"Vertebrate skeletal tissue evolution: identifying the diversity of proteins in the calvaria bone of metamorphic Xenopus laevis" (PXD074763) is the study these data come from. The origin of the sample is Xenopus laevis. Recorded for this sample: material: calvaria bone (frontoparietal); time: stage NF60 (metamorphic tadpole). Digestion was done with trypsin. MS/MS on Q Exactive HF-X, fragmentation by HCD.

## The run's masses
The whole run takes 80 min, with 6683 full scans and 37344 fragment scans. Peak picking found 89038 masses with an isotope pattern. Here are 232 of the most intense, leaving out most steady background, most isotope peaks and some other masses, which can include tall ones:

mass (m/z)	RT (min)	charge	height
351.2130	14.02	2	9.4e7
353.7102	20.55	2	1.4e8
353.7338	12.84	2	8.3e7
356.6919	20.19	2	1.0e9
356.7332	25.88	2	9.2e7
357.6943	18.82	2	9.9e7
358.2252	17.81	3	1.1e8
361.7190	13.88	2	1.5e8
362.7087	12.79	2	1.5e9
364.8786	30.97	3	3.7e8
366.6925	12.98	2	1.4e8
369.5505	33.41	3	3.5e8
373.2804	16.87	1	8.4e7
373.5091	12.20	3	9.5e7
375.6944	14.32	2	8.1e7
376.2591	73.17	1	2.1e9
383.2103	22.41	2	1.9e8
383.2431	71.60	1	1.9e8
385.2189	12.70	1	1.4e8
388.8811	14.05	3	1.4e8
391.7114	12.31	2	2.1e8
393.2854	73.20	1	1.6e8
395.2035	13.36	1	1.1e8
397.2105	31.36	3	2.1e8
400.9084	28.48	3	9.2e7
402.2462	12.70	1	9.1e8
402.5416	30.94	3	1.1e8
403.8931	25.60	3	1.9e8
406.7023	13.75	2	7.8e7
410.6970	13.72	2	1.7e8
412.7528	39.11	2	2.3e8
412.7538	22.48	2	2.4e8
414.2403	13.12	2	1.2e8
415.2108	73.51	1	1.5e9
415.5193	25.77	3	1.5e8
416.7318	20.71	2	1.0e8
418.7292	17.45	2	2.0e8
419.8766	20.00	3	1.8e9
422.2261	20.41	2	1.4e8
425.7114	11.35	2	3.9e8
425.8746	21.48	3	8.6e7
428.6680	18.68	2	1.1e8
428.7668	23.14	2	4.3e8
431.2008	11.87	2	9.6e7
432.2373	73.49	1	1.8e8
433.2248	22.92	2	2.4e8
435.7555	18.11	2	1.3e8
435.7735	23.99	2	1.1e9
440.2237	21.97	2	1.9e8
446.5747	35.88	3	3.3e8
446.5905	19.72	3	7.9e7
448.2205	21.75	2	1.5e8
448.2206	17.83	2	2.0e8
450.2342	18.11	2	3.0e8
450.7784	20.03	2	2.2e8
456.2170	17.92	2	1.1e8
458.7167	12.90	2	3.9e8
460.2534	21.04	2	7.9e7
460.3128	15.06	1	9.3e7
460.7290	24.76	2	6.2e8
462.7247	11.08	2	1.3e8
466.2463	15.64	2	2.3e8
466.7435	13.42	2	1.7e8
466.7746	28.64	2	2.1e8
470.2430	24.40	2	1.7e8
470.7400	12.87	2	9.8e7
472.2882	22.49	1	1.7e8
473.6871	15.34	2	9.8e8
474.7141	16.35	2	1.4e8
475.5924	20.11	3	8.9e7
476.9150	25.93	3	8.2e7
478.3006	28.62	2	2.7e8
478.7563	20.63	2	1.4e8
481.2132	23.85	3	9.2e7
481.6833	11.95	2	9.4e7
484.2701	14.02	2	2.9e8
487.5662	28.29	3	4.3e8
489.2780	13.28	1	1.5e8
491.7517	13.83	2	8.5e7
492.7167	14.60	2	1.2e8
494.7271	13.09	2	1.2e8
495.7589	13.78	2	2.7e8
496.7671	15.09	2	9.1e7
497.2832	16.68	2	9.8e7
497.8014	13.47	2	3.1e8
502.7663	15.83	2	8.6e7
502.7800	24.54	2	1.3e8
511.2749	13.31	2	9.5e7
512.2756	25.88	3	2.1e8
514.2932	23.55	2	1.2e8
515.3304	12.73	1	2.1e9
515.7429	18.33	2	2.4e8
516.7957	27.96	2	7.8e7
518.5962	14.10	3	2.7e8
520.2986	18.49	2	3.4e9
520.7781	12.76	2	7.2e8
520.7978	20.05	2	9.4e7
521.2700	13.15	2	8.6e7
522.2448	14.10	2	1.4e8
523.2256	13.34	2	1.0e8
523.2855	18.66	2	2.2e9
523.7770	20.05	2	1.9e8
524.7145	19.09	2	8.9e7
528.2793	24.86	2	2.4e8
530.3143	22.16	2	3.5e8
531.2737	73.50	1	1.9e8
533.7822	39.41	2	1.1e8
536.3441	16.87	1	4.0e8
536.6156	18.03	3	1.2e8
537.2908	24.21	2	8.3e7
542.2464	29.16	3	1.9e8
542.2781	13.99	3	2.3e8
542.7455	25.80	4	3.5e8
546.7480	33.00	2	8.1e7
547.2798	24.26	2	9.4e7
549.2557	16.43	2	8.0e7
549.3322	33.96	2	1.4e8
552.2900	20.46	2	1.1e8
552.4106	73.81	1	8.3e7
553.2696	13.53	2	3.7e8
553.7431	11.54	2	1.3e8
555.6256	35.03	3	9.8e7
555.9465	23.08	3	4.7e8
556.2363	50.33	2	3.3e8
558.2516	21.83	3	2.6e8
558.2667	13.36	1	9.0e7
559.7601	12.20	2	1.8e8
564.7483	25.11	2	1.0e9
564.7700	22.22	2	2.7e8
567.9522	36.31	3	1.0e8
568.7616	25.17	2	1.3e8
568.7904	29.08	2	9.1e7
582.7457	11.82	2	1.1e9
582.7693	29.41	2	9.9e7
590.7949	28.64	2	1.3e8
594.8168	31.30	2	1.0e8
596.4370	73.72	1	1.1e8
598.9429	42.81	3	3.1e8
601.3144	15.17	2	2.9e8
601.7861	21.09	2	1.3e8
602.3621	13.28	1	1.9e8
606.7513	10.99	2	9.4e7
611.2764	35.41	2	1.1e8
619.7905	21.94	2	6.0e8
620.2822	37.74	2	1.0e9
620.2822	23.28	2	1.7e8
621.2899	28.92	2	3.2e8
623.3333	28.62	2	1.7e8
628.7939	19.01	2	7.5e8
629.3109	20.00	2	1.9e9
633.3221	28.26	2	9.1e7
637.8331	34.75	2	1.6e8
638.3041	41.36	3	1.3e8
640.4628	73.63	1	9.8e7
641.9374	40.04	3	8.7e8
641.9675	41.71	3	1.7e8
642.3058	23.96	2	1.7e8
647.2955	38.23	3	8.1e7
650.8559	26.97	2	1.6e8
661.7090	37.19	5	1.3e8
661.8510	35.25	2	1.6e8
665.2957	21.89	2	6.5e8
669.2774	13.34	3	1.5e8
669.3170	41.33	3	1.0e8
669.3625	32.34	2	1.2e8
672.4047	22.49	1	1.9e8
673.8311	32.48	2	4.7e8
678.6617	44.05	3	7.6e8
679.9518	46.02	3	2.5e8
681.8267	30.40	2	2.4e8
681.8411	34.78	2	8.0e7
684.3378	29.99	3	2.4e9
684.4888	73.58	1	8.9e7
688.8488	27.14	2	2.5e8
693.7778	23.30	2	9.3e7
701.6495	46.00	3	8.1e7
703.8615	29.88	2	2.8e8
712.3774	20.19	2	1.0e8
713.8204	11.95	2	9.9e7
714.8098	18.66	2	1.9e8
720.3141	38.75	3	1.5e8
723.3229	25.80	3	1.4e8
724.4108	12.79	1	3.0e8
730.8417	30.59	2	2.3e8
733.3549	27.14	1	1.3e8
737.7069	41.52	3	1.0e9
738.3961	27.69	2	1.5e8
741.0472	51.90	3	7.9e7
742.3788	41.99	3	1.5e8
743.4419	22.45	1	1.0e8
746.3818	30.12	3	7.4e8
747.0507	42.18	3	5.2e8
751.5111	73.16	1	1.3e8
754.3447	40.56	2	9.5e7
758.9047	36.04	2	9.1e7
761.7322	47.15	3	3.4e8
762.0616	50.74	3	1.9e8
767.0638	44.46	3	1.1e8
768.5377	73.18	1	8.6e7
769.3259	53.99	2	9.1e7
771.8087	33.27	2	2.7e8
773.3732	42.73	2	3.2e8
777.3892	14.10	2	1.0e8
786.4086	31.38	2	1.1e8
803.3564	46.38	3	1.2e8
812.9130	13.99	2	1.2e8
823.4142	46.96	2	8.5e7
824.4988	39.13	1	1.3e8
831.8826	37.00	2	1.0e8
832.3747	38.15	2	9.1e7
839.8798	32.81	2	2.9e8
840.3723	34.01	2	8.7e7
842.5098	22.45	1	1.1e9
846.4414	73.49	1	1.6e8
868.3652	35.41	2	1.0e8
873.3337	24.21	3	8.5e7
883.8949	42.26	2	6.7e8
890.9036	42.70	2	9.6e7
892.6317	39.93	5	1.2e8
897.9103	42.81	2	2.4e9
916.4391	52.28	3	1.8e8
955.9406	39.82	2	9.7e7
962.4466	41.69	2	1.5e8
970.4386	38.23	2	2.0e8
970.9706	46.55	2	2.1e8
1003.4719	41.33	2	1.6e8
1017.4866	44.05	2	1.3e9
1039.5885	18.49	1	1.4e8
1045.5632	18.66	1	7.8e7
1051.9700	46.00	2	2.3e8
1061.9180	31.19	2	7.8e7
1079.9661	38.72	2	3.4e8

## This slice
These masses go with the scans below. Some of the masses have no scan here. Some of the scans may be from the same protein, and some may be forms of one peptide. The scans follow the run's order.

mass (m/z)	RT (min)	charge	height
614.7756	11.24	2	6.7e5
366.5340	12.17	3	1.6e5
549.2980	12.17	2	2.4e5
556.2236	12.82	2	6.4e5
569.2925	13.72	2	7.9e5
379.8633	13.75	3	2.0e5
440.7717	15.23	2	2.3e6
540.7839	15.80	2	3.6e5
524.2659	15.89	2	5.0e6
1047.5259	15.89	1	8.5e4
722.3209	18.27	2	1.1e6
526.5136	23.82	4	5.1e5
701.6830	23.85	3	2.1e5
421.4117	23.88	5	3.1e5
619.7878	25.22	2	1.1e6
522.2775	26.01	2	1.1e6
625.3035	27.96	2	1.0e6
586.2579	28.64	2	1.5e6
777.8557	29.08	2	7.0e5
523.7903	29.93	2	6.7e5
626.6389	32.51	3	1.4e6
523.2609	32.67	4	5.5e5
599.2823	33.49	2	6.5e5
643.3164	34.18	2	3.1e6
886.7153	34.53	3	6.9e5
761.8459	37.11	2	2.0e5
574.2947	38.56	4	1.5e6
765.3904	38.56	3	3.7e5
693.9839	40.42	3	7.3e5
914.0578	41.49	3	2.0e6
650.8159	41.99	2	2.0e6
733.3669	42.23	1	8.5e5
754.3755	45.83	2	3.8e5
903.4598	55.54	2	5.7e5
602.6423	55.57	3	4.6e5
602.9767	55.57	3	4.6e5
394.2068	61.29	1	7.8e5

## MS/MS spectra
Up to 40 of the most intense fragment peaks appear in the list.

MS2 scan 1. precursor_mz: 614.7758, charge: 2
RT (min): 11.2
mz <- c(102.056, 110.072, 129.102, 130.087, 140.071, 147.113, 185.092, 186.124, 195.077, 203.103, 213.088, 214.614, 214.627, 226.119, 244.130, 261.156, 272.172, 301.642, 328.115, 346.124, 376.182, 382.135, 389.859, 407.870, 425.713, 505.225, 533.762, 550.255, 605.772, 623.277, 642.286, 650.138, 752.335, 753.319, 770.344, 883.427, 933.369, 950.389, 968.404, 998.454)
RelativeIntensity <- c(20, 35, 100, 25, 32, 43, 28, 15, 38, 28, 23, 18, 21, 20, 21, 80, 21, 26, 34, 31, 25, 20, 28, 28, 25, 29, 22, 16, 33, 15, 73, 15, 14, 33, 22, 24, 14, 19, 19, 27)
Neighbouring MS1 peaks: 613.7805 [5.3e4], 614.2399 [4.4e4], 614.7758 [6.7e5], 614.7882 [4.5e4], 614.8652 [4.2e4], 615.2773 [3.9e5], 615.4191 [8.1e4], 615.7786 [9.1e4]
Peptide call: ETDLQHEDNK
Est. probability: 0.99
From: Golgi integral membrane protein 4 (XELAEV_18027612mg, A0A974CY11)
Peak labels:
102.056,a1
110.072,H immonium
129.102,y1-H2O
130.087,y1-NH3
147.113,y1
203.103,a2
213.088,b2-H2O
244.130,y2-NH3
261.156,y2
328.115,b3-H2O
346.124,b3
376.182,y3
382.135,HED internal
505.225,y4
550.255,y9^2+
605.772,precursor-H2O^2+
642.286,y5
752.335,y6-H2O
753.319,y6-NH3
770.344,y6
883.427,y7
950.389,b8-H2O
968.404,b8
998.454,y8

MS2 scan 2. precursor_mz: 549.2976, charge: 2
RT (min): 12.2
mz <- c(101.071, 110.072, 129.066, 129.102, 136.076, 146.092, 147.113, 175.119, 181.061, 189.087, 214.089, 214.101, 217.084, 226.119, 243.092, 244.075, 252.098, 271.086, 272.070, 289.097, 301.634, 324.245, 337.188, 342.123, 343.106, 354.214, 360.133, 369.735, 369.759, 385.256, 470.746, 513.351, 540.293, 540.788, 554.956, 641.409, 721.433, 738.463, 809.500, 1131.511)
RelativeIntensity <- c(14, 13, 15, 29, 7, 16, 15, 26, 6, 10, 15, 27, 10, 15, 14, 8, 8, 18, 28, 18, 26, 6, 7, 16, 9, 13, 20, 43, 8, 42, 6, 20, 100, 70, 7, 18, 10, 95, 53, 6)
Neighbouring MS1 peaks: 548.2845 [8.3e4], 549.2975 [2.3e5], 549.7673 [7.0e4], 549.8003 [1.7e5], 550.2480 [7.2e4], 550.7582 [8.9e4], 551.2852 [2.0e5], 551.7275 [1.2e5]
Peptide call: QC[Carbamidomethyl]APQKPLR
Est. probability: 0.99
From: C-type lectin domain-containing protein (XELAEV_18022298mg, A0A974D4H0)
Peak labels:
101.071,a1
175.119,y1
226.119,PQ internal
271.086,b2-H2O
272.070,b2-NH3
289.097,b2
342.123,b3-H2O
343.106,b3-NH3
354.214,PQK internal
360.133,b3
369.735,y6^2+
385.256,y3
513.351,y4
540.293,precursor-H2O^2+
540.788,precursor-NH3^2+
641.409,y5
721.433,y6-NH3
738.463,y6
809.500,y7

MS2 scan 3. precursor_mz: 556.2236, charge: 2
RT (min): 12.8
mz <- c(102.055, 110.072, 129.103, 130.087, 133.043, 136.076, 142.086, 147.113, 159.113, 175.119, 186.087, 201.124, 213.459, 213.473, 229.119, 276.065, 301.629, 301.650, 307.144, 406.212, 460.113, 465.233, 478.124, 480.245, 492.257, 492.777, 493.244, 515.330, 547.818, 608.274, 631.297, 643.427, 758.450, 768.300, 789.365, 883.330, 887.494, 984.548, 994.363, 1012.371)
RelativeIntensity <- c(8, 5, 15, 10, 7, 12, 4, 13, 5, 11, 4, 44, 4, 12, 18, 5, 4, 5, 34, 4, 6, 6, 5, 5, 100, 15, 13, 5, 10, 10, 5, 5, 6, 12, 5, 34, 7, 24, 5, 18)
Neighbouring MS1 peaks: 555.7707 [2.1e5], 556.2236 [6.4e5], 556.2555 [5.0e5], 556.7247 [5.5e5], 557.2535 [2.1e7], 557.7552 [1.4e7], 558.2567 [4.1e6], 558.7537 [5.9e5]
Peptide call: VEDC[Carbamidomethyl]DSVC[Carbamidomethyl]K
Est. probability: 0.99
From: Tissue factor pathway inhibitor (tfpi2.L, A0A1L8FVT1)
Peak labels:
102.055,E immonium
129.103,y1-H2O
130.087,y1-NH3
133.043,C(cam) immonium
147.113,y1
201.124,a2
229.119,b2
276.065,DC[Carbamidomethyl] internal
307.144,y2
406.212,y3
478.124,DC[Carbamidomethyl]DS internal
493.244,y4
608.274,y5
768.300,y6
883.330,y7
994.363,y8-H2O
1012.371,y8

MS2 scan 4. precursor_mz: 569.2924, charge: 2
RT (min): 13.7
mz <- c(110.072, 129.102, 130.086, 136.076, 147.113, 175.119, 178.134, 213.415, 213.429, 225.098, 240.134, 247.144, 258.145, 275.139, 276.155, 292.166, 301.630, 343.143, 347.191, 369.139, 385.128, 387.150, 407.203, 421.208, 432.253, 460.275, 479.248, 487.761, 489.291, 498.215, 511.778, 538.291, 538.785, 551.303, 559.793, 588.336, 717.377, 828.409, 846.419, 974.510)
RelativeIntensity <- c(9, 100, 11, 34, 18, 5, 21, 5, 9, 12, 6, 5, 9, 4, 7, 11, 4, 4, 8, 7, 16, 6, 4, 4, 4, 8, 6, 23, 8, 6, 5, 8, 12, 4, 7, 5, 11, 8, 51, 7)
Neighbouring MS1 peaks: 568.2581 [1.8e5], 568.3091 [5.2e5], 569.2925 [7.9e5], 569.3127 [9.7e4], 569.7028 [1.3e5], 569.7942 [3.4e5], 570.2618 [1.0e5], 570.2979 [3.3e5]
Peptide call: YKEEQLAEK
Est. probability: 0.99
From: Golgi integral membrane protein 4 (XELAEV_18027612mg, A0A974CY11)
Peak labels:
129.102,y1-H2O
130.086,y1-NH3
136.076,Y immonium
147.113,y1
258.145,y2-H2O
275.139,b2-NH3
276.155,y2
292.166,b2
347.191,y3
369.139,EEQ-H2O internal
387.150,EEQ internal
421.208,b3
460.275,y4
479.248,y8-NH3^2+
487.761,y8^2+
588.336,y5
717.377,y6
828.409,y7-H2O
846.419,y7
974.510,y8

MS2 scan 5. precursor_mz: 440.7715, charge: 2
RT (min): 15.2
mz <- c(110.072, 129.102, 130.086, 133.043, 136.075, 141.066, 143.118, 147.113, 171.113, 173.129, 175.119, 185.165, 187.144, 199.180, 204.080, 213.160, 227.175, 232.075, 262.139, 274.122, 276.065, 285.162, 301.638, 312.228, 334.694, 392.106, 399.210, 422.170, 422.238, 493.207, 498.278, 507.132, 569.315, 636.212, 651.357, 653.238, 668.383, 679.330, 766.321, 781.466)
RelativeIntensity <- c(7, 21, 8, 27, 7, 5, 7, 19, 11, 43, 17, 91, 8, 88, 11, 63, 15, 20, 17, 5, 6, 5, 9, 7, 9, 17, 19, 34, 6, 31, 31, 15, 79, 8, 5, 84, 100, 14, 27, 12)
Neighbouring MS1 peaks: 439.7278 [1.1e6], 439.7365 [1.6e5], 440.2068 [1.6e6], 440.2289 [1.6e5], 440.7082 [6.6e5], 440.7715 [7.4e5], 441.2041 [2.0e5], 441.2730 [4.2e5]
Peptide call: VLVAVSHR
Est. probability: 0.99
From: Extracellular matrix protein 1 (XELAEV_18042732mg, A0A974H6E2)
Peak labels:
110.072,H immonium
143.118,VA-CO internal
171.113,VA internal
175.119,y1
185.165,a2
213.160,b2
285.162,y5^2+
312.228,b3
334.694,y6^2+
399.210,y3
498.278,y4
569.315,y5
651.357,y6-NH3
668.383,y6
781.466,y7

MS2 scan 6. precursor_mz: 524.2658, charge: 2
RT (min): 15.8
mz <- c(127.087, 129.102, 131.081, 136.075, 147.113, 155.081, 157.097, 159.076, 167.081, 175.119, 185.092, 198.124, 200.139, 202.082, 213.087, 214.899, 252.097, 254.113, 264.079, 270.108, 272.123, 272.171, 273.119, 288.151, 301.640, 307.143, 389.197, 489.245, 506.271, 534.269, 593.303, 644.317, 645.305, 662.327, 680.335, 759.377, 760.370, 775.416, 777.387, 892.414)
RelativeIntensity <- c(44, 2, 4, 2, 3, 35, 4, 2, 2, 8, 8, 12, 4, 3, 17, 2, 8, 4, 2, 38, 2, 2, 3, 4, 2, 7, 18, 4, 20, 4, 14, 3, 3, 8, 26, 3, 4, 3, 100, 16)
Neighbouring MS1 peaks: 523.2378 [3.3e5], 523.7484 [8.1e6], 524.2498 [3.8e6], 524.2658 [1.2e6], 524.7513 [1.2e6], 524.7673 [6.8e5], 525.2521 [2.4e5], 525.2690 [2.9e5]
Peptide call: ASNIQNIC[Carbamidomethyl]K
Est. probability: 0.90
From: Extracellular matrix protein 1 (XELAEV_18042732mg, A0A974H6E2)
Peak labels:
129.102,y1-H2O
131.081,a2
147.113,y1
159.076,b2
273.119,b3
307.143,y2
534.269,y4
645.305,y5-NH3
662.327,y5
775.416,y6
Probably co-isolated: GPDPSSPAYR, 2+, precursor 523.75. Ions: b2 155.081, y1 175.119, b3 270.108, y4 506.271, y5 593.303, y6 680.335, y7 777.387, y8 892.414

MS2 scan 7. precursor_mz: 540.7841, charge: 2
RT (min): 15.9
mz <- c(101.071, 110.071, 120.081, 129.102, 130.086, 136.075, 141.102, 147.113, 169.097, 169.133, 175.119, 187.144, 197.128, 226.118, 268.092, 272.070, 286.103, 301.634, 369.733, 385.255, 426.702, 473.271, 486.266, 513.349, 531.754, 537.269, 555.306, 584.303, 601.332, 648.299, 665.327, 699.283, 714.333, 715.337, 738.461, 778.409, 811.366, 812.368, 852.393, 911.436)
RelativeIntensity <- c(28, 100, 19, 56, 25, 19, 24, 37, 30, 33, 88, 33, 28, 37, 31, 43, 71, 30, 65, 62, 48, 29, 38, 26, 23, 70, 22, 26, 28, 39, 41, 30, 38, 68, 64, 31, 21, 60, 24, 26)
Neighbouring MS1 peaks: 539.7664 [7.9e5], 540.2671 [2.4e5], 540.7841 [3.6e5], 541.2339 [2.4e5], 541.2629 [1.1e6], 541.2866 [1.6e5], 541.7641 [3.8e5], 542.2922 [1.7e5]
Relative to scan 2, this peptide measures about 17.03 Da lighter. The peaks in common include scan 2's y1, y3, y4, y6 and y6^2+. Shifted by that mass: scan 2's b2 to 272.070.
Peptide call: [Gln->pyro-Glu]-QC[Carbamidomethyl]APQKPLR
Est. probability: 0.99
From: C-type lectin domain-containing protein (XELAEV_18022298mg, A0A974D4H0)
Peak labels:
101.071,Q immonium
175.119,y1
272.070,b2
369.733,y6^2+
385.255,y3
513.349,y4
738.461,y6

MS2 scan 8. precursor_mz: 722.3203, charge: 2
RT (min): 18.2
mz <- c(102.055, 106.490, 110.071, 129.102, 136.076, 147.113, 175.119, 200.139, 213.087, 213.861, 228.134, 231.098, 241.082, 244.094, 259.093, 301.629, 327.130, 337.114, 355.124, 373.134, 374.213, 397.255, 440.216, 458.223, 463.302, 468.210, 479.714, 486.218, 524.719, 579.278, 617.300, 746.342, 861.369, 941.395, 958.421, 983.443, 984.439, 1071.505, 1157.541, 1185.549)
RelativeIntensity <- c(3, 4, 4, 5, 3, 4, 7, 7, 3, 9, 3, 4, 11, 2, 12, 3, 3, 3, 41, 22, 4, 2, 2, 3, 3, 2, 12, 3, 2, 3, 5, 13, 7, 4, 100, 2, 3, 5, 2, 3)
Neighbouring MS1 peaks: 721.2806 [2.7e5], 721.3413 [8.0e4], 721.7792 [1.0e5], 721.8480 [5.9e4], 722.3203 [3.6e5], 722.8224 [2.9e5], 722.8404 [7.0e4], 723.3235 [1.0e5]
Peptide call: EENLPDENEAQR
Est. probability: 0.99
From: a variant or close relative of Golgi integral membrane protein 4 (XELAEV_18027612mg, A0A974CY11)
Peak labels:
102.055,a1
175.119,y1
200.139,NL-CO internal
213.087,PD internal
228.134,NL internal
231.098,a2
241.082,b2-H2O
244.094,EN internal
259.093,b2
355.124,b3-H2O
373.134,b3
374.213,y3
440.216,NLPD internal
458.223,a4
468.210,b4-H2O
479.714,y8^2+
486.218,b4
617.300,y5
746.342,y6
861.369,y7
958.421,y8
1071.505,y9
1185.549,y10

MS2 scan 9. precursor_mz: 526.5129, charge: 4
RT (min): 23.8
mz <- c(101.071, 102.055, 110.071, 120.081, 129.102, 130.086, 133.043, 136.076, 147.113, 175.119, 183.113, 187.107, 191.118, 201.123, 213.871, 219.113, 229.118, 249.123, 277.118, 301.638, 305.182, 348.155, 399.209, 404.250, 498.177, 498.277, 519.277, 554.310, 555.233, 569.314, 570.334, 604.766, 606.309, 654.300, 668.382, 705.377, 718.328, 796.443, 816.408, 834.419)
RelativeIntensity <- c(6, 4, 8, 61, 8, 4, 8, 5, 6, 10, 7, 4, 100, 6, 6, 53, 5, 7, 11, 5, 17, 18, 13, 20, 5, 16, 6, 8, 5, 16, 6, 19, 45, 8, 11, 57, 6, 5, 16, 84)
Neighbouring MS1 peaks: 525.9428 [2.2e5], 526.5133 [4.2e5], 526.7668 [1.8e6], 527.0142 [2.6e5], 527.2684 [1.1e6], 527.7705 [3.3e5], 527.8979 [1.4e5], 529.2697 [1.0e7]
Peptide call: VDC[Carbamidomethyl]FGHHLQNVQVAVSHR
Est. probability: 0.90
From: a variant or close relative of Extracellular matrix protein 1 (XELAEV_18042732mg, A0A974H6E2)
Peak labels:
101.071,Q immonium
110.071,H immonium
120.081,F immonium
133.043,C(cam) immonium
175.119,y1
187.107,a2
399.209,y3
498.277,y4
569.314,y5
604.766,b10^2+
654.300,b11^2+
668.382,y6
718.328,b12^2+
796.443,y7
Probably co-isolated: AFEVSDVGTK, 2+, precursor 526.77. Ions: y1 147.113, b2 219.113, y3 305.182, b3 348.155, y4 404.250, y5 519.277, y6 606.309, y7 705.377, y8 834.419

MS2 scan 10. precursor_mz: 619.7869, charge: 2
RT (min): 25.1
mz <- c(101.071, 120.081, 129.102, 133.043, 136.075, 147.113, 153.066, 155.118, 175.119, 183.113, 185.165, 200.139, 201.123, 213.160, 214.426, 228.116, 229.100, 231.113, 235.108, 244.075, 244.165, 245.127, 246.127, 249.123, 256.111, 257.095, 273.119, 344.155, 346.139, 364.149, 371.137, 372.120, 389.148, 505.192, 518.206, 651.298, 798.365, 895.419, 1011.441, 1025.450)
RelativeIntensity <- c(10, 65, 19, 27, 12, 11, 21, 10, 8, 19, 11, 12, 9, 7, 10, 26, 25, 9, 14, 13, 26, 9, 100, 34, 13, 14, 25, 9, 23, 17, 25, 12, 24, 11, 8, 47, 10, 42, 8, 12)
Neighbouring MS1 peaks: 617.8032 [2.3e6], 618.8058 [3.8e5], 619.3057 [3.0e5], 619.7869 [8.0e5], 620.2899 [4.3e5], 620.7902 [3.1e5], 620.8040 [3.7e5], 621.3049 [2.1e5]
Peptide call: ASNAPFPEYDK
Est. probability: 0.99
From: Extracellular matrix protein 1 (XELAEV_18042732mg, A0A974H6E2)
Peak labels:
120.081,F immonium
129.102,y1-H2O
136.075,Y immonium
147.113,y1
245.127,a3
273.119,b3
344.155,b4
505.192,PEYD internal
651.298,y5
798.365,y6
895.419,y7

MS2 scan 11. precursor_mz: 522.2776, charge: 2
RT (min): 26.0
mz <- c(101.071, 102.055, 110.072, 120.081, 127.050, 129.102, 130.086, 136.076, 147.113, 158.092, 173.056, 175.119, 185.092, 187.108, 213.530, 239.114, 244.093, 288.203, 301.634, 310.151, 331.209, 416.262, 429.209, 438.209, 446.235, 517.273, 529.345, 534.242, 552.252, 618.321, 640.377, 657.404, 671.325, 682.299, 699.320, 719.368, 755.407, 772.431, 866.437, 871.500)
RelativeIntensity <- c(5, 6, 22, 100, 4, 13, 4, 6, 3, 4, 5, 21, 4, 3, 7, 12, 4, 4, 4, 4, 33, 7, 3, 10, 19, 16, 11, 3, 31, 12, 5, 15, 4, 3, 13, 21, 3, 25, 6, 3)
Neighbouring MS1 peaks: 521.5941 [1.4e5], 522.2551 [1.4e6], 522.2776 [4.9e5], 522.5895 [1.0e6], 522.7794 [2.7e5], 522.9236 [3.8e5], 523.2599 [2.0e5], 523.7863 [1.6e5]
Peptide call: GDVDQLQLR
Est. probability: 0.99
From: C-type lectin domain-containing protein (XELAEV_18022298mg, A0A974D4H0)
Peak labels:
101.071,Q immonium
158.092,y1-NH3
173.056,b2
175.119,y1
288.203,y2
416.262,y3
529.345,y4
640.377,y5-NH3
657.404,y5
755.407,y6-NH3
772.431,y6
871.500,y7

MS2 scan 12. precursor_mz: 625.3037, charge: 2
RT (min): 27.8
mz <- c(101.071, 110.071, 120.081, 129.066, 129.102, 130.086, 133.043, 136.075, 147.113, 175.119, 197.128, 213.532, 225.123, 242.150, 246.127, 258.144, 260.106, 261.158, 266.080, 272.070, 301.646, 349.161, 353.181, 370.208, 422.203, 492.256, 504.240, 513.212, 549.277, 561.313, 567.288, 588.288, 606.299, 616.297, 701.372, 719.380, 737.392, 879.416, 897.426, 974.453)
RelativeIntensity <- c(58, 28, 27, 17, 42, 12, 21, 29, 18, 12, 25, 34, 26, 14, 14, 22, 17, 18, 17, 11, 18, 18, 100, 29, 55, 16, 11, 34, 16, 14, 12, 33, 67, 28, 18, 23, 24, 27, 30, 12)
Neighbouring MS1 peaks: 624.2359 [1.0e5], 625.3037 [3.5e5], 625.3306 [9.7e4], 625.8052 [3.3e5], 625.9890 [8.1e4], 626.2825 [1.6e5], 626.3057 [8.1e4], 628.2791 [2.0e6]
Peptide call: unassigned

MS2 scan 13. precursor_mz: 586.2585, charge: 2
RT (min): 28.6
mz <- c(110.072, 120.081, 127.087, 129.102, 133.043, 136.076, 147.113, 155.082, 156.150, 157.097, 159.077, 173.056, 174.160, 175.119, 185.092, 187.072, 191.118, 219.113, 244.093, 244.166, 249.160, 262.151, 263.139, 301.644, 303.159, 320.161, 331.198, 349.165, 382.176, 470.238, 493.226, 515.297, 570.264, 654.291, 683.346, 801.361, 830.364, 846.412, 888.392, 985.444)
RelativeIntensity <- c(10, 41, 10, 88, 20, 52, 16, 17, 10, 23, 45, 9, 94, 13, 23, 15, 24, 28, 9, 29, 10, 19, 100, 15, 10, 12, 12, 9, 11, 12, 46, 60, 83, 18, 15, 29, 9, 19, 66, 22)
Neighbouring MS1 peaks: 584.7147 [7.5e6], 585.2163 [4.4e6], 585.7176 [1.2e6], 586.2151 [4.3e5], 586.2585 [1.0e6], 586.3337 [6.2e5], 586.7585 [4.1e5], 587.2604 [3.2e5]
Peptide call: DAPSFC[Carbamidomethyl]YSPK
Est. probability: 0.99
From: Tissue factor pathway inhibitor (tfpi2.L, A0A1L8FVT1)
Peak labels:
120.081,F immonium
129.102,y1-H2O
133.043,C(cam) immonium
136.076,Y immonium
147.113,y1
159.077,a2
187.072,b2
244.166,y2
331.198,y3
493.226,y8^2+
654.291,y5
801.361,y6
888.392,y7
985.444,y8

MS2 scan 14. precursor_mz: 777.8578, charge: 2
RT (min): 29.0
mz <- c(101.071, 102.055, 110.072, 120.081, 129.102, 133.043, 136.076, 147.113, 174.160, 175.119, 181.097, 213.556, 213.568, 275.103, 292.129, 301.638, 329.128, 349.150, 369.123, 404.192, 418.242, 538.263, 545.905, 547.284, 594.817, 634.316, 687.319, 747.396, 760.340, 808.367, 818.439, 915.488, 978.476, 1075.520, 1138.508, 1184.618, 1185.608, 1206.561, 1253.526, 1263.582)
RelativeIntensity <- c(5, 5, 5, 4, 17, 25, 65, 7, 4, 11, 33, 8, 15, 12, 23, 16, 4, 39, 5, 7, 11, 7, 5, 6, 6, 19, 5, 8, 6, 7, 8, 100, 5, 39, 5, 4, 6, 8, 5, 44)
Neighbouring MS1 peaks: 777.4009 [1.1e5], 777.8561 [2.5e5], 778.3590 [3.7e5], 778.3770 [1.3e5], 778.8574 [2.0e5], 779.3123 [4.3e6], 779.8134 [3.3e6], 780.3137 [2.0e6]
Peptide call: YQGMC[Carbamidomethyl]PALSEGSVR
Est. probability: 0.99
From: C-type lectin domain-containing protein (XELAEV_18022298mg, A0A974D4H0)
Peak labels:
101.071,Q immonium
102.055,E immonium
133.043,C(cam) immonium
136.076,Y immonium
175.119,y1
275.103,b2-NH3
292.129,b2
329.128,C[Carbamidomethyl]PA internal
349.150,b3
418.242,y4
538.263,y10^2+
547.284,y5
634.316,y6
687.319,y13-H2O^2+
747.396,y7
818.439,y8
915.488,y9
1075.520,y10
1206.561,y11
1263.582,y12

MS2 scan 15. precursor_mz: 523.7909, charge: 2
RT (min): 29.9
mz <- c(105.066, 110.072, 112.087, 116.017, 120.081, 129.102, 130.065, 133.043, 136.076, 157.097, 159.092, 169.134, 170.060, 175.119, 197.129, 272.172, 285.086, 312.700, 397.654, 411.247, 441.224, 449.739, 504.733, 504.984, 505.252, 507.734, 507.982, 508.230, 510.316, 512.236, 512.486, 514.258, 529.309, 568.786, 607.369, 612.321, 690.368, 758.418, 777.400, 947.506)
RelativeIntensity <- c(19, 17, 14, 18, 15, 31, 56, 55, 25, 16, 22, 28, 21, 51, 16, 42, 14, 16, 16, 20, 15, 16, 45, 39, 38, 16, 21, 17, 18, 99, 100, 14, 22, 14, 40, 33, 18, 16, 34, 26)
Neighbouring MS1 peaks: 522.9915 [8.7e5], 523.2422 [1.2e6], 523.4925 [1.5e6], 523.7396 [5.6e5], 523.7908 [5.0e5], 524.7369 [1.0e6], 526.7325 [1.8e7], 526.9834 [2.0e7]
Peptide call: VGLSSLDVEK
Est. probability: 0.90
From: Metalloendopeptidase (LOC108713791, A0A8J1MWZ3)
Peak labels:
129.102,a2
157.097,b2
690.368,y6
777.400,y7
947.506,y9

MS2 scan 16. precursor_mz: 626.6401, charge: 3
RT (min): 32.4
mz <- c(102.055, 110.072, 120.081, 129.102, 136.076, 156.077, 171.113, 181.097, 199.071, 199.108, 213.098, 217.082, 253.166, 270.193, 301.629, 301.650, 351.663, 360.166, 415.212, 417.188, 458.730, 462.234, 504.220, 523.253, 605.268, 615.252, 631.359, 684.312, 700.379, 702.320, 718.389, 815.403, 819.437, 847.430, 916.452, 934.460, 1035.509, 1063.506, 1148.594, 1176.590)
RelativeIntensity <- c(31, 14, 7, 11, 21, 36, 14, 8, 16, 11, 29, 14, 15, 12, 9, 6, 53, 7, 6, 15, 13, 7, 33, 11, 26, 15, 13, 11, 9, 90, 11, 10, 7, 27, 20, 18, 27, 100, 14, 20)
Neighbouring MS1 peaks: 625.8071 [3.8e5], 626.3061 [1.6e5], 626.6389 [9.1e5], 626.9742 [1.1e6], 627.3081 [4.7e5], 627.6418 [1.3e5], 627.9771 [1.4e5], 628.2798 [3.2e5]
Peptide call: LRPTYSESELPTSGFGH
Est. probability: 0.99
From: Extracellular matrix protein 1 (XELAEV_18042732mg, A0A974H6E2)
Peak labels:
102.055,E immonium
110.072,H immonium
120.081,F immonium
136.076,Y immonium
156.077,y1
171.113,PT-CO internal
181.097,PT-H2O internal
199.071,SE-H2O internal
199.108,PT internal
213.098,y2
217.082,SE internal
253.166,b2-NH3
270.193,b2
351.663,y7^2+
360.166,y3
415.212,b7-H2O^2+
417.188,y4
458.730,b8-H2O^2+
504.220,y5
523.253,b9-H2O^2+
605.268,y6
631.359,b5
684.312,y7-H2O
700.379,b6-H2O
702.320,y7
718.389,b6
815.403,y8
819.437,a7
847.430,b7
916.452,b8-H2O
934.460,b8
1035.509,a9
1063.506,b9
1148.594,a10
1176.590,b10

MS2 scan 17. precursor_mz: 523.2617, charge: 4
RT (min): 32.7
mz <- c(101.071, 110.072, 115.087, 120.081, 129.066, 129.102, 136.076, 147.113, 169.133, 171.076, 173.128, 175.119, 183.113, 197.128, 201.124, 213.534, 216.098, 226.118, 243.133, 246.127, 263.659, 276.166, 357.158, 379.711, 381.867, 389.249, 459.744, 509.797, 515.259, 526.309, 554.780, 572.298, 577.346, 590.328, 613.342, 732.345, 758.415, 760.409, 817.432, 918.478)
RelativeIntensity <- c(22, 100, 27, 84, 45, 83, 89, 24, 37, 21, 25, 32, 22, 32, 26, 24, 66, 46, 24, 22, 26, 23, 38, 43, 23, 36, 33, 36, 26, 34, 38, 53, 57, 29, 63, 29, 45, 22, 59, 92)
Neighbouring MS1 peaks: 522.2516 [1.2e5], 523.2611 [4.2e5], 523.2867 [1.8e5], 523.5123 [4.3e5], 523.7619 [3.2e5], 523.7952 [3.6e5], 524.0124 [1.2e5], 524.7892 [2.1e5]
Peptide call: TNYGFHNLPQTGFSHLTR
Est. probability: 0.99
From: a variant or close relative of Extracellular matrix protein 1 (XELAEV_18042732mg, A0A974H6E2)
Peak labels:
101.071,Q immonium
110.072,H immonium
120.081,F immonium
136.076,Y immonium
175.119,y1
216.098,b2
226.118,PQ internal
263.659,y4^2+
276.166,y2
381.867,y10^3+
389.249,y3
459.744,y8^2+
515.259,y9-NH3^2+
526.309,y4
572.298,y10^2+
613.342,y5
760.409,y6
817.432,y7
918.478,y8

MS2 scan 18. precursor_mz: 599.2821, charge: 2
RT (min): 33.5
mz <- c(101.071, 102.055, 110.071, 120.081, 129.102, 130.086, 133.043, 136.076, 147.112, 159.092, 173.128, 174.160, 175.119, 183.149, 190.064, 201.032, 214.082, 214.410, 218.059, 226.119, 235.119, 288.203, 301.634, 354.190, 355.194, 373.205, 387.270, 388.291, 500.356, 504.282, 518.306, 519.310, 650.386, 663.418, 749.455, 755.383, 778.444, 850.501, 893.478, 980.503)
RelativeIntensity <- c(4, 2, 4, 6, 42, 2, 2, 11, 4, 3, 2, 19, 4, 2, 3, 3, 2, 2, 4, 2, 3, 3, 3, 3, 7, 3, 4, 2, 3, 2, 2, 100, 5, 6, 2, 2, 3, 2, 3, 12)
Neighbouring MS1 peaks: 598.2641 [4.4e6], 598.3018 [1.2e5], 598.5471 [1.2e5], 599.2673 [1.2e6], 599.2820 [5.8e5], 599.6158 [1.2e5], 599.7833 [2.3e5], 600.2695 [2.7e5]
Peptide call: GC[Carbamidomethyl]SDDYLVLR
Est. probability: 0.99
From: Metalloendopeptidase (LOC108713791, A0A8J1MWZ3)
Peak labels:
133.043,C(cam) immonium
136.076,Y immonium
175.119,y1
190.064,a2
218.059,b2
288.203,y2
387.270,y3
500.356,y4
663.418,y5
778.444,y6
893.478,y7
980.503,y8

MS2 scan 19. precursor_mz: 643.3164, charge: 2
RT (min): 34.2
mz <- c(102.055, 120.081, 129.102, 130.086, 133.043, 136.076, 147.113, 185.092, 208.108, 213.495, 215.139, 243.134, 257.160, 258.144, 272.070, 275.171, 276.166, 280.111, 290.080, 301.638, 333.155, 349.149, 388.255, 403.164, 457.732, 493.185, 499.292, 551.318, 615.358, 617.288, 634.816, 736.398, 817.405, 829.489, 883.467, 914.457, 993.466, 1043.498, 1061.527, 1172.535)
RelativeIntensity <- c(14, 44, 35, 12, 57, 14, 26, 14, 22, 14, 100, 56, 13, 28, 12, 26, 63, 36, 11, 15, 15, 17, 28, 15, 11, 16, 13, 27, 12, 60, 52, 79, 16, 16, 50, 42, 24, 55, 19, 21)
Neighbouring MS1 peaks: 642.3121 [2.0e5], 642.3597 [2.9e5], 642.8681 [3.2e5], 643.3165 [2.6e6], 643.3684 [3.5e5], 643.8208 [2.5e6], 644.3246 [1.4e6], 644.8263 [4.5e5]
Peptide call: IEC[Carbamidomethyl]FGQYLQK
Est. probability: 0.99
From: Extracellular matrix protein 1 (XELAEV_18042732mg, A0A974H6E2)
Peak labels:
102.055,E immonium
120.081,F immonium
129.102,y1-H2O
130.086,y1-NH3
133.043,C(cam) immonium
136.076,Y immonium
147.113,y1
215.139,a2
243.134,b2
257.160,y2-H2O
258.144,y2-NH3
272.070,EC[Carbamidomethyl]-H2O internal
275.171,y2
290.080,EC[Carbamidomethyl] internal
333.155,FGQ internal
349.149,GQY internal
388.255,y3
403.164,b3
493.185,C[Carbamidomethyl]FGQ internal
551.318,y4
736.398,y6
883.467,y7
1043.498,y8
1172.535,y9
Probably co-isolated: QPFPSLPEDTR, 2+, precursor 643.82. Ions: y2 276.166, y5 617.288, y7 817.405, y8 914.457, y9 1061.527

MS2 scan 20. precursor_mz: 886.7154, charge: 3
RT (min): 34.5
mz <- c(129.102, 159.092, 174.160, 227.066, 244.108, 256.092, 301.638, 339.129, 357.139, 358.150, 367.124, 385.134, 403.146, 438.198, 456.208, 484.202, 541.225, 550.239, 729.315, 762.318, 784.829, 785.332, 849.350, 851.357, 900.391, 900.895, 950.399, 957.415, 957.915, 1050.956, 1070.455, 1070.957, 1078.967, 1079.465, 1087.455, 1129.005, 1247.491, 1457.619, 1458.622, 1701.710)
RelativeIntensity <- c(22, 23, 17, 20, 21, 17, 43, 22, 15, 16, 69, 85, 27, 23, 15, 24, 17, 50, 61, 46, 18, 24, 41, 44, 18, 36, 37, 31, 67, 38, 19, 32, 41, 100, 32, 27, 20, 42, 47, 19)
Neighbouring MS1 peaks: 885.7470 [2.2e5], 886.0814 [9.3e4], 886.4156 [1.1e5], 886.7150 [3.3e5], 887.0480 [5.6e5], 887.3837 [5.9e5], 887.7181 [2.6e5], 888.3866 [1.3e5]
Peptide call: EDGTVGWNVNEPLC[Carbamidomethyl]HTSPDQC[Carbamidomethyl]SR
Est. probability: 0.99
From: C-type lectin domain-containing protein (XELAEV_18022298mg, A0A974D4H0)
Peak labels:
159.092,W immonium
227.066,b2-H2O
244.108,GW internal
358.150,GWN internal
385.134,b4-H2O
403.146,b4
484.202,b5-H2O
541.225,b6-H2O
550.239,y4
729.315,y12^2+
762.318,y6
784.829,y13-H2O^2+
785.332,y13-H2O^2+ M+1
849.350,y7
900.391,y15^2+
900.895,y15^2+ M+1
950.399,y8
957.415,y16^2+
957.915,y16^2+ M+1
1070.455,y18-NH3^2+
1070.957,y18-NH3^2+ M+1
1078.967,y18^2+
1079.465,y18^2+ M+1
1087.455,y9
1247.491,y10
1457.619,y12
1458.622,y12 M+1

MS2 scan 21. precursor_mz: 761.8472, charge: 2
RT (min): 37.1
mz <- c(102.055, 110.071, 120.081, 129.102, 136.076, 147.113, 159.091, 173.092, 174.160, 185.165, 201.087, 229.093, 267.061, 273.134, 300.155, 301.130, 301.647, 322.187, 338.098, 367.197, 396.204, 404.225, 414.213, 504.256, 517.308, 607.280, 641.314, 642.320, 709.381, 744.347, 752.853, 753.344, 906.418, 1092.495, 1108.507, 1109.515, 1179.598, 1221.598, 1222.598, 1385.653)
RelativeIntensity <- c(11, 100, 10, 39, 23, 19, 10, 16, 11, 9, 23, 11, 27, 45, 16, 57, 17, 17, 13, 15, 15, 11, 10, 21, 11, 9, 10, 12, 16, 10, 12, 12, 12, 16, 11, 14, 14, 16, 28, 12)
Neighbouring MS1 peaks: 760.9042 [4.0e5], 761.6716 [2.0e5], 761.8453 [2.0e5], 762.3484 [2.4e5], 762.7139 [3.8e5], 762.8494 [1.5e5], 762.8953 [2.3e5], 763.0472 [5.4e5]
Peptide call: LGEMWNNLSDSEK
Est. probability: 0.90
From: High mobility group protein B3 (hmgb3.L, Q7ZY24)
Peak labels:
102.055,E immonium
129.102,y1-H2O
147.113,y1
159.091,W immonium
300.155,b3
752.853,precursor-H2O^2+
753.344,precursor-NH3^2+
906.418,y8
1092.495,y9

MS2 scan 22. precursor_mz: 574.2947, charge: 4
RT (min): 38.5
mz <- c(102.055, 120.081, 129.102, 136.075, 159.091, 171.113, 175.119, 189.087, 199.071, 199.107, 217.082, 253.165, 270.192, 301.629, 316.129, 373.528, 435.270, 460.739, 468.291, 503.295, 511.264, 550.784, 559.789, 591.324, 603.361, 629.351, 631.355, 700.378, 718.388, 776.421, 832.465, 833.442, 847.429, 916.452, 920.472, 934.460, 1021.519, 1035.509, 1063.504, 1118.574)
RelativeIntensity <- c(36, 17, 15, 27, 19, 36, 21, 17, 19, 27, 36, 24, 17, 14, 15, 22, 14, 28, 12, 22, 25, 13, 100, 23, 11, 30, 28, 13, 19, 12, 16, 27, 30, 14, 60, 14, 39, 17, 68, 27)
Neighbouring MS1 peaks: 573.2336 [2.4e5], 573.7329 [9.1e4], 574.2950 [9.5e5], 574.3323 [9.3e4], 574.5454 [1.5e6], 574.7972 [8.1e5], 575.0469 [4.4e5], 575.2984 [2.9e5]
Relative to scan 16, this peptide measures about 416.25 Da heavier. Shared peaks include that scan's b2, b5, b6, b7, b8 and b9. Shifted by that mass: that scan's y2 to 629.351 (y5 here), y3 to 776.421 (y6 here), y4 to 833.442 (y7 here), y5 to 920.472 (y8 here), y6 to 1021.519 (y9 here).
Peptide call: LRPTYSESELPTSGFGHFIR
Est. probability: 0.99
From: Extracellular matrix protein 1 (XELAEV_18042732mg, A0A974H6E2)
Peak labels:
102.055,E immonium
120.081,F immonium
136.075,Y immonium
171.113,PT-CO internal
175.119,y1
189.087,TS internal
199.071,SE-H2O internal
199.107,PT internal
217.082,SE internal
253.165,b2-NH3
270.192,b2
373.528,y10^3+
435.270,y3
460.739,y8^2+
468.291,b4
511.264,y9^2+
550.784,y10-H2O^2+
559.789,y10^2+
603.361,a5
629.351,y5
631.355,b5
700.378,b6-H2O
718.388,b6
776.421,y6
833.442,y7
847.429,b7
916.452,b8-H2O
920.472,y8
934.460,b8
1021.519,y9
1035.509,a9
1063.504,b9
1118.574,y10

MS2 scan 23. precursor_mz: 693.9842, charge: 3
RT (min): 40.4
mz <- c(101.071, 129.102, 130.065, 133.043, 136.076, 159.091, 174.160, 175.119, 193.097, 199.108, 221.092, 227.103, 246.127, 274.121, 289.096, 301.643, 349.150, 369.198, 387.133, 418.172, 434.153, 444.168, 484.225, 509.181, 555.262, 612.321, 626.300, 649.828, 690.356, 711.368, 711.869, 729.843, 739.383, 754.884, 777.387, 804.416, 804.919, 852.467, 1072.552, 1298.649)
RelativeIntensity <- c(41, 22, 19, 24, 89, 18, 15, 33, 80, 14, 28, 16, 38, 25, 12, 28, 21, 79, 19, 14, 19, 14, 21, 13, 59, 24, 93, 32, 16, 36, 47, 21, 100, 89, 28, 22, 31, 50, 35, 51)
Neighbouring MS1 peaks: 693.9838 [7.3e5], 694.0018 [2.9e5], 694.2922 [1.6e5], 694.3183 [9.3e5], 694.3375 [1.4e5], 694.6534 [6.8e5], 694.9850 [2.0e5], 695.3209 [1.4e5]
Peptide call: GYQC[Carbamidomethyl]IC[Carbamidomethyl]PEGYILAADGHR
Est. probability: 0.99
From: C-type lectin domain-containing protein (XELAEV_18022298mg, A0A974D4H0)
Peak labels:
101.071,Q immonium
133.043,C(cam) immonium
136.076,Y immonium
175.119,y1
193.097,a2
199.108,PE-CO internal
221.092,b2
227.103,PE internal
246.127,C[Carbamidomethyl]I-CO internal
274.121,C[Carbamidomethyl]I internal
289.096,QC[Carbamidomethyl] internal
349.150,b3
369.198,y3
387.133,C[Carbamidomethyl]PE internal
434.153,C[Carbamidomethyl]IC[Carbamidomethyl] internal
484.225,y4
509.181,b4
555.262,y5
626.300,y6
649.828,y12^2+
729.843,y13^2+
739.383,y7
852.467,y8
1072.552,y10
1298.649,y12

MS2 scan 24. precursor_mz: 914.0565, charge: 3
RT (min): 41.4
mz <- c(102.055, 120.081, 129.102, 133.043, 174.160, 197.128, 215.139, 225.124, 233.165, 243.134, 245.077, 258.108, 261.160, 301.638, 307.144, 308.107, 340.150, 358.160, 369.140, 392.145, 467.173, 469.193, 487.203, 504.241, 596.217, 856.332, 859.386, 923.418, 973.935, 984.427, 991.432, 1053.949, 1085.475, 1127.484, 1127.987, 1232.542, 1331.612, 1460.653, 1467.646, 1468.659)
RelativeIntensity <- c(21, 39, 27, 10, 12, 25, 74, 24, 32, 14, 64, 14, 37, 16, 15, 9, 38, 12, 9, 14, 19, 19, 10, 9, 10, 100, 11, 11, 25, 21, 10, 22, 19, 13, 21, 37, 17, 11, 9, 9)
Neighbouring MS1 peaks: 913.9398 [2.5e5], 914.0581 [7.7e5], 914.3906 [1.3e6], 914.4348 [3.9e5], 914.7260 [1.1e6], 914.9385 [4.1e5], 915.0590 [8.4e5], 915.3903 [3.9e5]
Peptide call: ELDEFC[Carbamidomethyl]TQEQEVFTKPYEC[Carbamidomethyl]C[Carbamidomethyl]K
Est. probability: 0.99
From: Extracellular matrix protein 1 (XELAEV_18042732mg, A0A974H6E2)
Peak labels:
102.055,a1
120.081,F immonium
129.102,y1-H2O
133.043,C(cam) immonium
215.139,a2
225.124,b2-H2O
243.134,b2
245.077,DE internal
258.108,QE internal
307.144,y2
308.107,FC[Carbamidomethyl] internal
340.150,b3-H2O
358.160,b3
392.145,DEF internal
467.173,y3
469.193,b4-H2O
487.203,b4
504.241,QEVF internal
596.217,y4
856.332,y6
859.386,y13^2+
923.418,y14^2+
973.935,y15^2+
984.427,y7
1053.949,y16^2+
1085.475,y8
1127.484,y17^2+
1127.987,y17^2+ M+1
1232.542,y9
1331.612,y10
1460.653,y11

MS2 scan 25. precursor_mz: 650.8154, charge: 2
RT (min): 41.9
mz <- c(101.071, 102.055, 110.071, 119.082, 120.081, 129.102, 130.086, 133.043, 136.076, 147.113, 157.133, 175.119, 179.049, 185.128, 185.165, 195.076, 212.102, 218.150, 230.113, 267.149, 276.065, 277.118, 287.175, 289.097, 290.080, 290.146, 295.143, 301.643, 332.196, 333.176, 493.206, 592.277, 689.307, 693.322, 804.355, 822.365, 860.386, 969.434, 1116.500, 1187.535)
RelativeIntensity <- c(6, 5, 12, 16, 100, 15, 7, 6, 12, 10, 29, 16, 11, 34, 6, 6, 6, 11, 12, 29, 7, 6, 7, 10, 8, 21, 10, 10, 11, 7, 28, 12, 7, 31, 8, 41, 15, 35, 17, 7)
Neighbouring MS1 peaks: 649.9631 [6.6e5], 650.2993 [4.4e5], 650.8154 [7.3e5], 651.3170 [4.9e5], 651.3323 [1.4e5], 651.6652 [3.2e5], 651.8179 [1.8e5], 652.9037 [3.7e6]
Peptide call: LAFFETVC[Carbamidomethyl]DAK
Est. probability: 0.99
From: Extracellular matrix protein 1 (XELAEV_18042732mg, A0A974H6E2)
Peak labels:
102.055,E immonium
120.081,F immonium
129.102,y1-H2O
130.086,y1-NH3
133.043,C(cam) immonium
147.113,y1
157.133,a2
185.128,b2
218.150,y2
267.149,FF-CO internal
276.065,C[Carbamidomethyl]D internal
277.118,FE internal
295.143,FF internal
332.196,b3
333.176,y3
493.206,y4
592.277,y5
693.322,y6
804.355,y7-H2O
822.365,y7
969.434,y8
1116.500,y9
1187.535,y10

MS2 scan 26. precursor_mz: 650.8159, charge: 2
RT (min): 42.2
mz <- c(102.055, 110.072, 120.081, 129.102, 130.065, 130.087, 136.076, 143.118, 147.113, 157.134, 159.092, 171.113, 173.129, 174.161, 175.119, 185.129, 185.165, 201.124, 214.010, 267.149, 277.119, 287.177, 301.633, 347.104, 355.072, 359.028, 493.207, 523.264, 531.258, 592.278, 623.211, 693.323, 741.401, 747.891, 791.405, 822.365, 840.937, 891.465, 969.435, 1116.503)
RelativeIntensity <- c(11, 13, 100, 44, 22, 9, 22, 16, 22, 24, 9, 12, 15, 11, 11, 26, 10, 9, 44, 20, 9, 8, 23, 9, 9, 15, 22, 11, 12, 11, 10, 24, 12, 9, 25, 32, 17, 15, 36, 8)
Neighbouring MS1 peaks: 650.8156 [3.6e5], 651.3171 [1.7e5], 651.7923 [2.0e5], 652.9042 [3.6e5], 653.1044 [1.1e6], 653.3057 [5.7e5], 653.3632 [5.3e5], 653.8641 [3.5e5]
The same precursor as scan 25 and at about the same time. Recurring here: that scan's b2, y1, y4, y5, y6, y7, y8 and y9.
Peptide call: LAFFETVC[Carbamidomethyl]DAK
Est. probability: 0.99
From: Extracellular matrix protein 1 (XELAEV_18042732mg, A0A974H6E2)
Peak labels:
102.055,E immonium
120.081,F immonium
129.102,y1-H2O
130.087,y1-NH3
147.113,y1
157.134,a2
185.129,b2
201.124,y2-NH3
277.119,FE internal
347.104,C[Carbamidomethyl]DA internal
493.207,y4
592.278,y5
693.323,y6
822.365,y7
969.435,y8
1116.503,y9

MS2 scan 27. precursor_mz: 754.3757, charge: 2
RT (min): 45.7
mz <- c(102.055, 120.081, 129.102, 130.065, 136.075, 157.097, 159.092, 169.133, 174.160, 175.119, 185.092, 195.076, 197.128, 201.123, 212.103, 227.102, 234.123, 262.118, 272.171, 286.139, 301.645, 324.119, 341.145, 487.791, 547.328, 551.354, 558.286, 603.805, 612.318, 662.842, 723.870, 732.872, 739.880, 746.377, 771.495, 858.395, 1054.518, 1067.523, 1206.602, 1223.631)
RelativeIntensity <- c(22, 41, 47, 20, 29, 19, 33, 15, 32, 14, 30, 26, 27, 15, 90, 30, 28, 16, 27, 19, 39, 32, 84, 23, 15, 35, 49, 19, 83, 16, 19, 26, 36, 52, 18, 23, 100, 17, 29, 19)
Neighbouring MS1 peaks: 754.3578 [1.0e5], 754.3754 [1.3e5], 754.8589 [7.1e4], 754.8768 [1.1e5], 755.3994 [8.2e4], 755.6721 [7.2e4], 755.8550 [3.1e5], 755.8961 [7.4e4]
Peptide call: NPEIPVNFSEFSK
Est. probability: 0.90
From: High mobility group protein B3 (hmgb3.L, Q7ZY24)
Peak labels:
102.055,E immonium
120.081,F immonium
129.102,y1-H2O
195.076,b2-NH3
212.103,b2
324.119,b3-NH3
341.145,b3
746.377,b7-H2O
858.395,y7
1054.518,y9

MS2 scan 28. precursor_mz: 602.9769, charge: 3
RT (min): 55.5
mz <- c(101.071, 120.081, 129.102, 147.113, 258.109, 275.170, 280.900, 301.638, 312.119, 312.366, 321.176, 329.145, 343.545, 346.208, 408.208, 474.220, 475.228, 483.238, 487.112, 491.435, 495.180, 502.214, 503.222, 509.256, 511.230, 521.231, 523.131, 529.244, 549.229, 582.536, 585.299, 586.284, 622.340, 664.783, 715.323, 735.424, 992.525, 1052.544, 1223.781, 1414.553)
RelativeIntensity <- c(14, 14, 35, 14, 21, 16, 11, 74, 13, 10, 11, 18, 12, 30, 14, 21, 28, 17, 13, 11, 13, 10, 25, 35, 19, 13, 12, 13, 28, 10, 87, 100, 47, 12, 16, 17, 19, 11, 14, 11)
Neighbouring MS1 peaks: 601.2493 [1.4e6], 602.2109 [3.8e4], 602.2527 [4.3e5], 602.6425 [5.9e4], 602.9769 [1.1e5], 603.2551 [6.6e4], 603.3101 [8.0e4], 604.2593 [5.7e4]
Peptide call: SDQEAALVEQLLTSSSK as its M+1 isotope
Est. probability: 0.99
From: C-type lectin domain-containing protein (XELAEV_18022298mg, A0A974D4H0)
Peak labels:
101.071,Q immonium
129.102,y1-H2O
147.113,y1
321.176,y3
408.208,y4
509.256,y5
622.340,y6
715.323,b7
735.424,y7
992.525,y9

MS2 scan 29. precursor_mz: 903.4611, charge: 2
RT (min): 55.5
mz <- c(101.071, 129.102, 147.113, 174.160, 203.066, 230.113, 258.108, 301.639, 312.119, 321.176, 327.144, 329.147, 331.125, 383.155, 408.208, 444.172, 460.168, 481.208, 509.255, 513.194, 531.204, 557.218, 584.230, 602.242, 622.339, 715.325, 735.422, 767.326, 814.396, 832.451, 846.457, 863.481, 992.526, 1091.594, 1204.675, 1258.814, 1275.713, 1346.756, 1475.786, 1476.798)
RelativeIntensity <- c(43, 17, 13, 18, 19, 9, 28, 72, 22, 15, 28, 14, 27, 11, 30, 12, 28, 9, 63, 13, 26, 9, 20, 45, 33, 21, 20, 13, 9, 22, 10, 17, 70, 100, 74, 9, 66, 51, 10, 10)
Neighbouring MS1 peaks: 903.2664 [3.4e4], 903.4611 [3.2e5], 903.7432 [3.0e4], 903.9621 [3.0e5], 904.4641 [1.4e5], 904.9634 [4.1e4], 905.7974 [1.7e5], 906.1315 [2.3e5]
Peptide call: SDQEAALVEQLLTSSSK
Est. probability: 0.99
From: C-type lectin domain-containing protein (XELAEV_18022298mg, A0A974D4H0)
Peak labels:
101.071,Q immonium
129.102,y1-H2O
147.113,y1
203.066,b2
230.113,QE-CO internal
258.108,QE internal
321.176,y3
329.147,QEA internal
331.125,b3
408.208,y4
444.172,DQEA internal
460.168,b4
509.255,y5
513.194,b5-H2O
531.204,b5
584.230,b6-H2O
602.242,b6
622.339,y6
715.325,b7
735.422,y7
814.396,b8
846.457,y8-NH3
863.481,y8
992.526,y9
1091.594,y10
1204.675,y11
1275.713,y12
1346.756,y13
1475.786,y14
1476.798,y14 M+1

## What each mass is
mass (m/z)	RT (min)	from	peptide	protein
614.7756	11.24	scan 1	ETDLQHEDNK	Golgi integral membrane protein 4 (A0A974CY11)
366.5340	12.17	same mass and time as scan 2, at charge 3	QC[Carbamidomethyl]APQKPLR	C-type lectin domain-containing protein (A0A974D4H0)
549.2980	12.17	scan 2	QC[Carbamidomethyl]APQKPLR	C-type lectin domain-containing protein (A0A974D4H0)
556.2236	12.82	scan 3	VEDC[Carbamidomethyl]DSVC[Carbamidomethyl]K	tfpi2.L
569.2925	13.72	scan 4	YKEEQLAEK	Golgi integral membrane protein 4 (A0A974CY11)
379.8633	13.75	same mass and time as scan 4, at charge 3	YKEEQLAEK	Golgi integral membrane protein 4 (A0A974CY11)
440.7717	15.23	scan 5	VLVAVSHR	Extracellular matrix protein 1 (A0A974H6E2)
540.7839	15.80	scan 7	[Gln->pyro-Glu]-QC[Carbamidomethyl]APQKPLR	C-type lectin domain-containing protein (A0A974D4H0)
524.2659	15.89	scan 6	ASNIQNIC[Carbamidomethyl]K	Extracellular matrix protein 1 (A0A974H6E2)
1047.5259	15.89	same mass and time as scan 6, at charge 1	ASNIQNIC[Carbamidomethyl]K	Extracellular matrix protein 1 (A0A974H6E2)
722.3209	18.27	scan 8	EENLPDENEAQR	a variant or close relative of Golgi integral membrane protein 4 (A0A974CY11)
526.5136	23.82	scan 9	VDC[Carbamidomethyl]FGHHLQNVQVAVSHR	a variant or close relative of Extracellular matrix protein 1 (A0A974H6E2)
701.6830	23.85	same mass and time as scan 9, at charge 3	VDC[Carbamidomethyl]FGHHLQNVQVAVSHR	a variant or close relative of Extracellular matrix protein 1 (A0A974H6E2)
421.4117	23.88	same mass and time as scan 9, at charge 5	VDC[Carbamidomethyl]FGHHLQNVQVAVSHR	a variant or close relative of Extracellular matrix protein 1 (A0A974H6E2)
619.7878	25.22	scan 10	ASNAPFPEYDK	Extracellular matrix protein 1 (A0A974H6E2)
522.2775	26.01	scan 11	GDVDQLQLR	C-type lectin domain-containing protein (A0A974D4H0)
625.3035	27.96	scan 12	not assigned	-
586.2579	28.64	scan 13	DAPSFC[Carbamidomethyl]YSPK	tfpi2.L
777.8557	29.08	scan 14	YQGMC[Carbamidomethyl]PALSEGSVR	C-type lectin domain-containing protein (A0A974D4H0)
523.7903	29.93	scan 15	VGLSSLDVEK	Metalloendopeptidase (A0A8J1MWZ3)
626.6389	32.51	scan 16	LRPTYSESELPTSGFGH	Extracellular matrix protein 1 (A0A974H6E2)
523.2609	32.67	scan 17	TNYGFHNLPQTGFSHLTR	a variant or close relative of Extracellular matrix protein 1 (A0A974H6E2)
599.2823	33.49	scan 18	GC[Carbamidomethyl]SDDYLVLR	Metalloendopeptidase (A0A8J1MWZ3)
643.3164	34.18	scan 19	IEC[Carbamidomethyl]FGQYLQK	Extracellular matrix protein 1 (A0A974H6E2)
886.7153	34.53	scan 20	EDGTVGWNVNEPLC[Carbamidomethyl]HTSPDQC[Carbamidomethyl]SR	C-type lectin domain-containing protein (A0A974D4H0)
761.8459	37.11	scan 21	LGEMWNNLSDSEK	hmgb3.L
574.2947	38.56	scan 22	LRPTYSESELPTSGFGHFIR	Extracellular matrix protein 1 (A0A974H6E2)
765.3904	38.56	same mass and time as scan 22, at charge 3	LRPTYSESELPTSGFGHFIR	Extracellular matrix protein 1 (A0A974H6E2)
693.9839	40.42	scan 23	GYQC[Carbamidomethyl]IC[Carbamidomethyl]PEGYILAADGHR	C-type lectin domain-containing protein (A0A974D4H0)
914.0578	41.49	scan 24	ELDEFC[Carbamidomethyl]TQEQEVFTKPYEC[Carbamidomethyl]C[Carbamidomethyl]K	Extracellular matrix protein 1 (A0A974H6E2)
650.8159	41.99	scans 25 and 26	LAFFETVC[Carbamidomethyl]DAK	Extracellular matrix protein 1 (A0A974H6E2)
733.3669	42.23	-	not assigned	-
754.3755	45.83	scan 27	NPEIPVNFSEFSK	hmgb3.L
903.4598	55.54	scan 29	SDQEAALVEQLLTSSSK	C-type lectin domain-containing protein (A0A974D4H0)
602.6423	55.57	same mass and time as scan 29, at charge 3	SDQEAALVEQLLTSSSK	C-type lectin domain-containing protein (A0A974D4H0)
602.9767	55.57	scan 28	SDQEAALVEQLLTSSSK as its M+1 isotope	C-type lectin domain-containing protein (A0A974D4H0)
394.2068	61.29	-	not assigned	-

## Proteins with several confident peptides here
- Scans 1, 4 and 8: 3 peptides of Golgi integral membrane protein 4 (XELAEV_18027612mg, A0A974CY11) or of its close relatives.
- Scans 2, 7, 11, 14, 20, 23, 28 and 29: 6 peptides of C-type lectin domain-containing protein (XELAEV_18022298mg, A0A974D4H0). These scans cover residues 72-88, 91-99, 110-118, 186-199, 239-261 and 318-335 of its 777 residues.
- Scans 3 and 13: 2 peptides of Tissue factor pathway inhibitor (tfpi2.L, A0A1L8FVT1). These scans cover residues 145-154 and 193-201 of its 224 residues.
- Scans 5, 6, 9, 10, 16, 17, 19, 22, 24, 25 and 26: 10 peptides of Extracellular matrix protein 1 (XELAEV_18042732mg, A0A974H6E2) or of its close relatives.
- Scans 15 and 18: 2 peptides of Metalloendopeptidase (LOC108713791, A0A8J1MWZ3). These scans cover residues 236-245 and 417-426 of its 473 residues.
- Scans 21 and 27: 2 peptides of High mobility group protein B3 (hmgb3.L, Q7ZY24). These scans cover residues 31-43 and 127-139 of its 202 residues.